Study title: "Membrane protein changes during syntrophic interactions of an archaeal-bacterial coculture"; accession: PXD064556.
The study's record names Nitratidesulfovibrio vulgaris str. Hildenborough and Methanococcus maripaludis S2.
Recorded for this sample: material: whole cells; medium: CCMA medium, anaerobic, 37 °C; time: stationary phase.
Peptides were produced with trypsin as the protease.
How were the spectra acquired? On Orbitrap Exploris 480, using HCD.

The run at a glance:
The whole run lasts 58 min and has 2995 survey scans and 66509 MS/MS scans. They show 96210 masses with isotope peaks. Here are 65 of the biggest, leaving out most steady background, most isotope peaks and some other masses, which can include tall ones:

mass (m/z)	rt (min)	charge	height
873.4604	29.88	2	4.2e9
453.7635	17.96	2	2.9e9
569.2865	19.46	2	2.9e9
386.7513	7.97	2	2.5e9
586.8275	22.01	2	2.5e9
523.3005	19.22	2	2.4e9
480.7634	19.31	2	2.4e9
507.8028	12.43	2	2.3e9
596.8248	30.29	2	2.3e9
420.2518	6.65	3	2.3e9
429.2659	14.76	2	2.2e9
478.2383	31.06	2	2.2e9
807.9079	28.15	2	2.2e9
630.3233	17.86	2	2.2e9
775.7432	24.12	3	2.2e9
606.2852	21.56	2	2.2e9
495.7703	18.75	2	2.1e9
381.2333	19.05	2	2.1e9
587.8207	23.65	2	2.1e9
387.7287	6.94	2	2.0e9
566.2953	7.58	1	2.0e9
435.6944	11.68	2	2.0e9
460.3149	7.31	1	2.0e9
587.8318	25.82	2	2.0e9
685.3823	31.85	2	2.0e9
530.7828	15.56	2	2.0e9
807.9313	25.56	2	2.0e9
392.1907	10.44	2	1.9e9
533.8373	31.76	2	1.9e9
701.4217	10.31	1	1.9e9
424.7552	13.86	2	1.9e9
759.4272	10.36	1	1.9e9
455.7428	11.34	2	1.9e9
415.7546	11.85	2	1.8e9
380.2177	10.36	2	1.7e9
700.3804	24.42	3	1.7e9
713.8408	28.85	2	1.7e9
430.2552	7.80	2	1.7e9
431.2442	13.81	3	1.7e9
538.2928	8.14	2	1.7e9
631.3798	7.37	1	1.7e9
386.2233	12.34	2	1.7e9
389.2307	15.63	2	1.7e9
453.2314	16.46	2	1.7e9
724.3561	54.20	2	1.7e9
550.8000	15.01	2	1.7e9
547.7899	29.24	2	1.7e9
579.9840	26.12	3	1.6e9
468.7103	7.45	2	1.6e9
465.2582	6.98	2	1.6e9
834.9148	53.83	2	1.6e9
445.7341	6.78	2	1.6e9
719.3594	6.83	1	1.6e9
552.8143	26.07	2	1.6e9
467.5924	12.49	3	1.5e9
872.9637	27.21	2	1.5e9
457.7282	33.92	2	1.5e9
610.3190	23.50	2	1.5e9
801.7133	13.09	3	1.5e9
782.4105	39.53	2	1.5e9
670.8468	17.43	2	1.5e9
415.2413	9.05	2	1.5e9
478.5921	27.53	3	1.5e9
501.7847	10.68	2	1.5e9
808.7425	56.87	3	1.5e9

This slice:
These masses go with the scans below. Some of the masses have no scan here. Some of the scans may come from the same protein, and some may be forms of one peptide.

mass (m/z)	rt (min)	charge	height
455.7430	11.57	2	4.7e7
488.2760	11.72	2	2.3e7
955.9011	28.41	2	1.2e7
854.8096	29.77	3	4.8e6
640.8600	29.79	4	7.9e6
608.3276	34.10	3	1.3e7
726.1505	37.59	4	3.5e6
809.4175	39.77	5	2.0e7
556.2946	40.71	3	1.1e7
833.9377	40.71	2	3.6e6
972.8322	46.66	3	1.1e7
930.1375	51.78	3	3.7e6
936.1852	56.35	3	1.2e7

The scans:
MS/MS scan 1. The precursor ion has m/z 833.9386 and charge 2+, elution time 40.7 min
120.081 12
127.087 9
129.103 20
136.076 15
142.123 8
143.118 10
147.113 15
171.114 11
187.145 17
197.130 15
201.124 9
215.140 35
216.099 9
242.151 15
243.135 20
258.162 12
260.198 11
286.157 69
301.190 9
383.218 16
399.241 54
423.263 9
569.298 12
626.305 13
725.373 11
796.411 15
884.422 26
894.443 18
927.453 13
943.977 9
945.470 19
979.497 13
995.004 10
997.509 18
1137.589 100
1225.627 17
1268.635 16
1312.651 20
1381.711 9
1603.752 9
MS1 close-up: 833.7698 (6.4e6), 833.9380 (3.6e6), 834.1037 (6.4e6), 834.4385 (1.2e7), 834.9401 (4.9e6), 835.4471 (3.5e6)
Putative peptide: VWLMPLMAVAGDHAR (99%)
Labelled peaks: y3 = 383.22; y6 = 626.31; y7 = 725.37; y8 = 796.41; y9 = 927.45; y11 = 1137.59; y11^2 = 569.30; y12 = 1268.64; y13 = 1381.71; b2 = 286.16; b3 = 399.24; a2 = 258.16; internal AV-CO = 143.12; internal AV = 171.11; internal AVA = 242.15

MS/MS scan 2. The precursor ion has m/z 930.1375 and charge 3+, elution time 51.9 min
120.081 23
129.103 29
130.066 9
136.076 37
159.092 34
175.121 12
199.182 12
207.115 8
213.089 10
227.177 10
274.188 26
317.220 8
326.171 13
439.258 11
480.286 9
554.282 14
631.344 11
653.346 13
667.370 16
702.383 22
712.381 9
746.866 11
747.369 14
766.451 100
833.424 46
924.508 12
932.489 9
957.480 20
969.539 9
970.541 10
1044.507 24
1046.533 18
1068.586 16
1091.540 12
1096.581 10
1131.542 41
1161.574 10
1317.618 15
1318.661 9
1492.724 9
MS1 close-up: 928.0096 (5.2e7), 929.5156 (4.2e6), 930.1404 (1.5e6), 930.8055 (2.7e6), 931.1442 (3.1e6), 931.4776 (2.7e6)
Putative peptide: LDPDLLVGTVEGSPSFDNVMAELDVR (98%)
Labelled peaks: y1 = 175.12; y2 = 274.19; y5 = 631.34; y6 = 702.38; y7 = 833.42; y8 = 932.49; y9 = 1046.53; y10 = 1161.57; y13 = 1492.72; y13^2 = 746.87; b3 = 326.17; b5 = 554.28; b6 = 667.37; b7 = 766.45; b9 = 924.51; internal PDLL = 439.26; imm F = 120.08; y13^2+i = 747.37
Probable co-eluting peptide: ILTALVNDEVLEYWSSGSTTMYGLK (3+, m/z 930.80): b2 = 227.18; y3 = 317.22; y4 = 480.29; y9 = 957.48; y10 = 1044.51; y11 = 1131.54; y12 = 1317.62

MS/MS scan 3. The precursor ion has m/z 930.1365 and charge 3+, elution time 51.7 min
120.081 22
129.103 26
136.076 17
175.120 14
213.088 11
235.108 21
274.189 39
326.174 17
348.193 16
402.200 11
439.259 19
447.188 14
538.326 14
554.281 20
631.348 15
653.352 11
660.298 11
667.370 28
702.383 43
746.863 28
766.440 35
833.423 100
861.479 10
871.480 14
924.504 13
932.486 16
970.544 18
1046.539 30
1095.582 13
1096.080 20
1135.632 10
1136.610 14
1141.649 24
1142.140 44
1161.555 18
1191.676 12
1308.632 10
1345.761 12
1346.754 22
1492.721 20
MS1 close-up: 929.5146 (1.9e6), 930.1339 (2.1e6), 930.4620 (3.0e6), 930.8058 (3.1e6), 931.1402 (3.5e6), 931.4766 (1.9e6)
Same precursor as scan 2 and at about the same time. Recurring here: that scan's y5, y6, y7, y8, y9, y10, y13 and y13^2.
Putative peptide: LDPDLLVGTVEGSPSFDNVMAELDVR (99%)
Labelled peaks: y1 = 175.12; y2 = 274.19; y5 = 631.35; y6 = 702.38; y7 = 833.42; y8 = 932.49; y9 = 1046.54; y10 = 1161.56; y11 = 1308.63; y13 = 1492.72; y13^2 = 746.86; b3 = 326.17; b5 = 554.28; b6 = 667.37; b7 = 766.44; b9 = 924.50; internal DP = 213.09; internal SF = 235.11; internal PDLL = 439.26; internal PSFD = 447.19; internal PDLLV = 538.33; internal PSFDNV = 660.30; imm F = 120.08

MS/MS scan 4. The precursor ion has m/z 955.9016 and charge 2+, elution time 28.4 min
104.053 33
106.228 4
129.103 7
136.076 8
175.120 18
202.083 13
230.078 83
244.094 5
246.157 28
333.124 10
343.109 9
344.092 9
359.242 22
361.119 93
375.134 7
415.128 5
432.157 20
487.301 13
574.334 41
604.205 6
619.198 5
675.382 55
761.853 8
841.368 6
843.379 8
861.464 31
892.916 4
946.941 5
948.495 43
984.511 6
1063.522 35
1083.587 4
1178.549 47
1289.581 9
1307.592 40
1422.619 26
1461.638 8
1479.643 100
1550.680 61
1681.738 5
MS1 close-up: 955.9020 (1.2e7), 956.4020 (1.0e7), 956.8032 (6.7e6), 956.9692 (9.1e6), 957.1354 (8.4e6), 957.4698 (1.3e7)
Putative peptide: NDMAGDEDDSWTSQLAR (99%)
Labelled peaks: y1 = 175.12; y2 = 246.16; y3 = 359.24; y4 = 487.30; y5 = 574.33; y6 = 675.38; y7 = 861.46; y8 = 948.50; y9 = 1063.52; y10 = 1178.55; y11 = 1307.59; y12 = 1422.62; y13 = 1479.64; y14 = 1550.68; y15^2 = 841.37; b2 = 230.08; b3 = 361.12; b4 = 432.16; b6 = 604.21; y11-H2O = 1289.58; y13-H2O = 1461.64; b3-H2O = 343.11; b3-NH3 = 344.09; b4-NH3 = 415.13; a2 = 202.08; a3 = 333.12; internal AGD = 244.09; internal DMAG = 375.13; imm M = 104.05

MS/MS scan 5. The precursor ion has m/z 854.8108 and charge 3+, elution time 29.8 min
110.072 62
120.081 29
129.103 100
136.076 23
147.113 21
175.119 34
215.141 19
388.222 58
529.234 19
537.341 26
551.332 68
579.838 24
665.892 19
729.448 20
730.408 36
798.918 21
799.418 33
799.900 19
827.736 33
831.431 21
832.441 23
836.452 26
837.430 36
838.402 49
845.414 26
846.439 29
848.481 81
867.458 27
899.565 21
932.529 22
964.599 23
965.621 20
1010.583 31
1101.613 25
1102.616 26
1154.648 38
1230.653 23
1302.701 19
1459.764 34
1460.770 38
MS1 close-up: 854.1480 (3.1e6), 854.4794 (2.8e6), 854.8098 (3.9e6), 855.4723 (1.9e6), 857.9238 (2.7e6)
Putative peptide: RGIEAKPVLHGTAESDAVAAIWLR at M+2 (90%)
Labelled peaks: y1 = 175.12; y6 = 729.45; y10 = 1101.61; y11 = 1230.65; y14 = 1459.76; y15^2 = 798.92; b9 = 964.60; b10^2 = 551.33; b11^2 = 579.84; b13^2 = 665.89; b14^2 = 730.41; b16^2 = 831.43; imm H = 110.07; y15^2+i = 799.42; y10+i = 1102.62; y14+i = 1460.77

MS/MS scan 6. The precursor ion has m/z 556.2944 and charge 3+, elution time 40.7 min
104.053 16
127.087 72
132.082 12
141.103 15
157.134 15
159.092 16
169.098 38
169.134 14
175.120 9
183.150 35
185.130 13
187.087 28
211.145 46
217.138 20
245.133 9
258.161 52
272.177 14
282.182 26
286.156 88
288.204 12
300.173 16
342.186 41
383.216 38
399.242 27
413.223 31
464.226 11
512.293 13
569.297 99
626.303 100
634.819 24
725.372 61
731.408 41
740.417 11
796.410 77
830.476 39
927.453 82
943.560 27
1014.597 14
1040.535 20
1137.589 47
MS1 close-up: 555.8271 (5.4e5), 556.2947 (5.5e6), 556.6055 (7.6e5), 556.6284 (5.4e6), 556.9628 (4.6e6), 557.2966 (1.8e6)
The same neutral mass as scan 1, at another charge and at about the same time. Recurring here: that scan's b3, y3, y6, y7, y8, y9, y11 and y11^2.
Putative peptide: VWLMPLMAVAGDHAR (99%)
Labelled peaks: y1 = 175.12; y3 = 383.22; y6 = 626.30; y7 = 725.37; y8 = 796.41; y9 = 927.45; y9^2 = 464.23; y10 = 1040.54; y11 = 1137.59; y11^2 = 569.30; y12^2 = 634.82; b2 = 286.16; b3 = 399.24; b6 = 740.42; a2 = 258.16; internal PL-CO = 183.15; internal PL = 211.15; internal LM-CO = 217.14; internal LM = 245.13; internal WL-CO = 272.18; internal WL = 300.17; internal LMP = 342.19; internal PLMA = 413.22; internal PLMAV = 512.29; imm M = 104.05; imm W = 159.09

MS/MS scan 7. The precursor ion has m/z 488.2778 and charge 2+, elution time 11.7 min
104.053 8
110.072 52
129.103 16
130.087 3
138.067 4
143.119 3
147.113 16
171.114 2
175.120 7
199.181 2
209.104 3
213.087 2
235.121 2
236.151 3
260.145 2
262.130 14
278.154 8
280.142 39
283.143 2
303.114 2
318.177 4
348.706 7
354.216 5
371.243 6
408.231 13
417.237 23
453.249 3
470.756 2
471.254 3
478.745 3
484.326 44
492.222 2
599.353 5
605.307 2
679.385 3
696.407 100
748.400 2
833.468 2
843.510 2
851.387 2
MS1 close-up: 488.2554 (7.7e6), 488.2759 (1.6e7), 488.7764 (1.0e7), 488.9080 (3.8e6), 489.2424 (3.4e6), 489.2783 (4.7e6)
Putative peptide: AAHPDIPVR (99%)
Labelled peaks: y1 = 175.12; y3 = 371.24; y4 = 484.33; y5 = 599.35; y6 = 696.41; y6^2 = 348.71; y7 = 833.47; y7^2 = 417.24; b3 = 280.14; b5 = 492.22; b6 = 605.31; y3-NH3 = 354.22; y6-NH3 = 679.39; y7-H2O^2 = 408.23; b3-H2O = 262.13; internal AH = 209.10; internal PD = 213.09; internal HP = 235.12; imm H = 110.07

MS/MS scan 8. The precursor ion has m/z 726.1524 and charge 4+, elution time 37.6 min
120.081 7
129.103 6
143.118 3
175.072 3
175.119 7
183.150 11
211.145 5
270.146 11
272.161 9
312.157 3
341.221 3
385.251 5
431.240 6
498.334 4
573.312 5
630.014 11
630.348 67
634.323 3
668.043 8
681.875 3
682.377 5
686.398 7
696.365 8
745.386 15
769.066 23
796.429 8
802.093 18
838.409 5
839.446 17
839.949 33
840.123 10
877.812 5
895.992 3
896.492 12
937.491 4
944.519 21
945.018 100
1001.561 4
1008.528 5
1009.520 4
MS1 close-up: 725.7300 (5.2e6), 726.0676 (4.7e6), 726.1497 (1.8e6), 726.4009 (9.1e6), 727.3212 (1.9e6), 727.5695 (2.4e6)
Putative peptide: TGILLVAFGTSVEEARPALDKMGDRVR (90%)
Labelled peaks: y1 = 175.12; y7^2 = 431.24; y19^3 = 696.37; y20^3 = 745.39; y21^3 = 769.07; y22^3 = 802.09; b3 = 272.16; b4 = 385.25; b5 = 498.33; imm F = 120.08

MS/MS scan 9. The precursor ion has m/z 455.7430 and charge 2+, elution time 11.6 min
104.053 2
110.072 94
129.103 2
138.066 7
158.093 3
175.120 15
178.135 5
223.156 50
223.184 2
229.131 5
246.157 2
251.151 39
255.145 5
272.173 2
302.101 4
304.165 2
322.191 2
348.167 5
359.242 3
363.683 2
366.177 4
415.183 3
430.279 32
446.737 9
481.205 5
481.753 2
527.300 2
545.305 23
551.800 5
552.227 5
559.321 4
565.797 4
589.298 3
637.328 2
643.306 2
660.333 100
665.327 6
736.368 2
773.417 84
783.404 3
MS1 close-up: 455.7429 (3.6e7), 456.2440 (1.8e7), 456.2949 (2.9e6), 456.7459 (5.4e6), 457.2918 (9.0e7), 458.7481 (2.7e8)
Putative peptide: HLDDALAR (99%)
Labelled peaks: y1 = 175.12; y2 = 246.16; y3 = 359.24; y4 = 430.28; y5 = 545.31; y6 = 660.33; y7 = 773.42; b2 = 251.15; b3 = 366.18; b4 = 481.21; b6 = 665.33; b7 = 736.37; y1-NH3 = 158.09; y2-NH3 = 229.13; y5-H2O = 527.30; y6-NH3 = 643.31; b3-H2O = 348.17; a2 = 223.16; a6 = 637.33; precursor-H2O^2 = 446.74; internal DDA = 302.10; internal LDDA = 415.18; imm H = 110.07

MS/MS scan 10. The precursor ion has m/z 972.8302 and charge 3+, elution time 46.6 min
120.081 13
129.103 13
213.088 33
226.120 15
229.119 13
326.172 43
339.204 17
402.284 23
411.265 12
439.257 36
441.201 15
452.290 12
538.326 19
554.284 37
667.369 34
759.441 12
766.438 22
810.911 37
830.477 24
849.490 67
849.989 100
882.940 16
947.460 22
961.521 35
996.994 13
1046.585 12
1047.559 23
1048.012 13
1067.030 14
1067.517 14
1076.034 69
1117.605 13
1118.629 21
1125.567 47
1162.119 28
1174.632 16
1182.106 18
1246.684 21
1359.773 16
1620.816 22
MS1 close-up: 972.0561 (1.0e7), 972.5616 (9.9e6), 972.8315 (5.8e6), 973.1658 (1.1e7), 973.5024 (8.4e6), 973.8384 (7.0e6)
Against scan 2, this peptide measures about 128.08 Da heavier. Recurring here: that scan's b3, b5, b6 and b7. Moved by the same mass, divided by the ion's charge: scan 2's y6 to 830.48 (y7 here), y7 to 961.52 (y8 here), y9 to 1174.63 (y10 here), y13 to 1620.82 (y14 here), y13^2 to 810.91 (y14^2 here).
Putative peptide: LDPDLLVGTVEGSPSFDNVMAELDVRK (99%)
Labelled peaks: y3 = 402.28; y6 = 759.44; y7 = 830.48; y8 = 961.52; y10 = 1174.63; y14 = 1620.82; y14^2 = 810.91; y16^2 = 882.94; y17^2 = 947.46; y18^2 = 996.99; y20^2 = 1076.03; y21^2 = 1125.57; y22^2 = 1182.11; b2 = 229.12; b3 = 326.17; b4 = 441.20; b5 = 554.28; b6 = 667.37; b7 = 766.44; y1-H2O = 129.10; y20-H2O^2 = 1067.03; y20-NH3^2 = 1067.52; internal DP = 213.09; internal PDLL = 439.26; internal PDLLV = 538.33; imm F = 120.08

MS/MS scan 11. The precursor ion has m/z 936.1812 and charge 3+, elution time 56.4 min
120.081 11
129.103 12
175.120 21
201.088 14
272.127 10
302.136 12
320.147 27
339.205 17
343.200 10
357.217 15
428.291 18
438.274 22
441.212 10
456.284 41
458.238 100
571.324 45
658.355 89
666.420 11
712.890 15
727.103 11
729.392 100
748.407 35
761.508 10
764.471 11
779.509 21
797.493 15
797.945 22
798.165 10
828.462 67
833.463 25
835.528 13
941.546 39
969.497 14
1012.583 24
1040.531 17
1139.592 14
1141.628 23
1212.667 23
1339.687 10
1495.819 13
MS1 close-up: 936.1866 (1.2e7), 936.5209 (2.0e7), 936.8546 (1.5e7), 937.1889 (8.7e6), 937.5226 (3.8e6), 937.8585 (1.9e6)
Putative peptide: VSVGLPLIGTTADAEAVAEALVASLPADR (99%)
Labelled peaks: y1 = 175.12; y4 = 458.24; y5 = 571.32; y6 = 658.36; y7 = 729.39; y8 = 828.46; y9 = 941.55; y10 = 1012.58; y11 = 1141.63; y12 = 1212.67; b4 = 343.20; b5 = 456.28; b7 = 666.42; b8 = 779.51; b16 = 1495.82; y4-NH3 = 441.21; b5-H2O = 438.27; a5 = 428.29; internal AE = 201.09; internal AEA = 272.13; internal SVGL = 357.22

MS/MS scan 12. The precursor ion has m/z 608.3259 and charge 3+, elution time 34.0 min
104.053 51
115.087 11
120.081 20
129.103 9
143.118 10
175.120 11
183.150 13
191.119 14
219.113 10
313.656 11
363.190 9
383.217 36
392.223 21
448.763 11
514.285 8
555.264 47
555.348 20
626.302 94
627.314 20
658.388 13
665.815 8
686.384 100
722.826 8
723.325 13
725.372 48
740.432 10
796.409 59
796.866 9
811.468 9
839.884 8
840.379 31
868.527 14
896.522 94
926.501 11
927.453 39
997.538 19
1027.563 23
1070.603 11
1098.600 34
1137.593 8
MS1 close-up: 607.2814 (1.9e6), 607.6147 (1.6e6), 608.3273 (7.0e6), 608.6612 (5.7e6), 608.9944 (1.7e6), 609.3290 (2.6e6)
Relative to scan 1, the neutral mass is about 156.09 Da heavier. Recurring here: scan 1's y3, y6, y7, y8, y9 and y11. Moved by the same mass: scan 1's b3 to 555.35 (b4 here).
Putative peptide: RVWLMPLMAVAGDHAR (99%)
Labelled peaks: y1 = 175.12; y3 = 383.22; y5 = 555.26; y6 = 626.30; y6^2 = 313.66; y7 = 725.37; y7^2 = 363.19; y8 = 796.41; y9 = 927.45; y11 = 1137.59; b4 = 555.35; b5 = 686.38; b6^2 = 392.22; b7 = 896.52; b7^2 = 448.76; b8 = 1027.56; b8^2 = 514.29; b9 = 1098.60; a5 = 658.39; a7 = 868.53; a9 = 1070.60; imm M = 104.05

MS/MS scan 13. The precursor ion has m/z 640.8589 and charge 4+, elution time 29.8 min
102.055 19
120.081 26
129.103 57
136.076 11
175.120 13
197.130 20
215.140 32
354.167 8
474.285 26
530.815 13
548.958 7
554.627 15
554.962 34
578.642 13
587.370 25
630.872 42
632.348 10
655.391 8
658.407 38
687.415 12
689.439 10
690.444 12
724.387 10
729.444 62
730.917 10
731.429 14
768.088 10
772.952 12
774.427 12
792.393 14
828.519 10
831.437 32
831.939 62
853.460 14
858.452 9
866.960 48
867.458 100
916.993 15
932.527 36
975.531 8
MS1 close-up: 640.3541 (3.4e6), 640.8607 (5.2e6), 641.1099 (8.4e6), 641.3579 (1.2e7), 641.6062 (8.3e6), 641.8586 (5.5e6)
Putative peptide: RGIEAKPVLHGTAESDAVAAIWLR (90%)
Labelled peaks: y1 = 175.12; y3 = 474.29; y4 = 587.37; y5 = 658.41; y6 = 729.44; y7 = 828.52; b6 = 655.39; b16^2 = 831.44; b16^3 = 554.63; b17^2 = 866.96; imm E = 102.06; b16^2+i = 831.94

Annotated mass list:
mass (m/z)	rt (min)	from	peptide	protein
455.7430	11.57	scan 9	HLDDALAR	cbiKp
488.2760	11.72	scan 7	AAHPDIPVR	cbiKp
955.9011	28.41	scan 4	NDMAGDEDDSWTSQLAR	cbiKp
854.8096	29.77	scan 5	RGIEAKPVLHGTAESDAVAAIWLR at M+2	cbiKp
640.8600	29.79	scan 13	RGIEAKPVLHGTAESDAVAAIWLR	cbiKp
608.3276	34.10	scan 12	RVWLMPLMAVAGDHAR	cbiKp
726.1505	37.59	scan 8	TGILLVAFGTSVEEARPALDKMGDRVR	cbiKp
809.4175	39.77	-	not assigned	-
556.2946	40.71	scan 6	VWLMPLMAVAGDHAR	cbiKp
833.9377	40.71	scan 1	VWLMPLMAVAGDHAR	cbiKp
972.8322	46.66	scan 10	LDPDLLVGTVEGSPSFDNVMAELDVRK	cbiKp
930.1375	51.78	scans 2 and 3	LDPDLLVGTVEGSPSFDNVMAELDVR	cbiKp
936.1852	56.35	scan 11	VSVGLPLIGTTADAEAVAEALVASLPADR	cbiKp

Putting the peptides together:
- Scans 1, 2, 3, 4, 5, 6, 7, 8, 9, 10, 11, 12 and 13: 10 peptides of Sirohydrochlorin cobaltochelatase CbiKP (cbiKp, Q72EC8, Nitratidesulfovibrio vulgaris). These scans cover residues 38-73, 143-171, 202-228 and 231-295 of its 297 residues.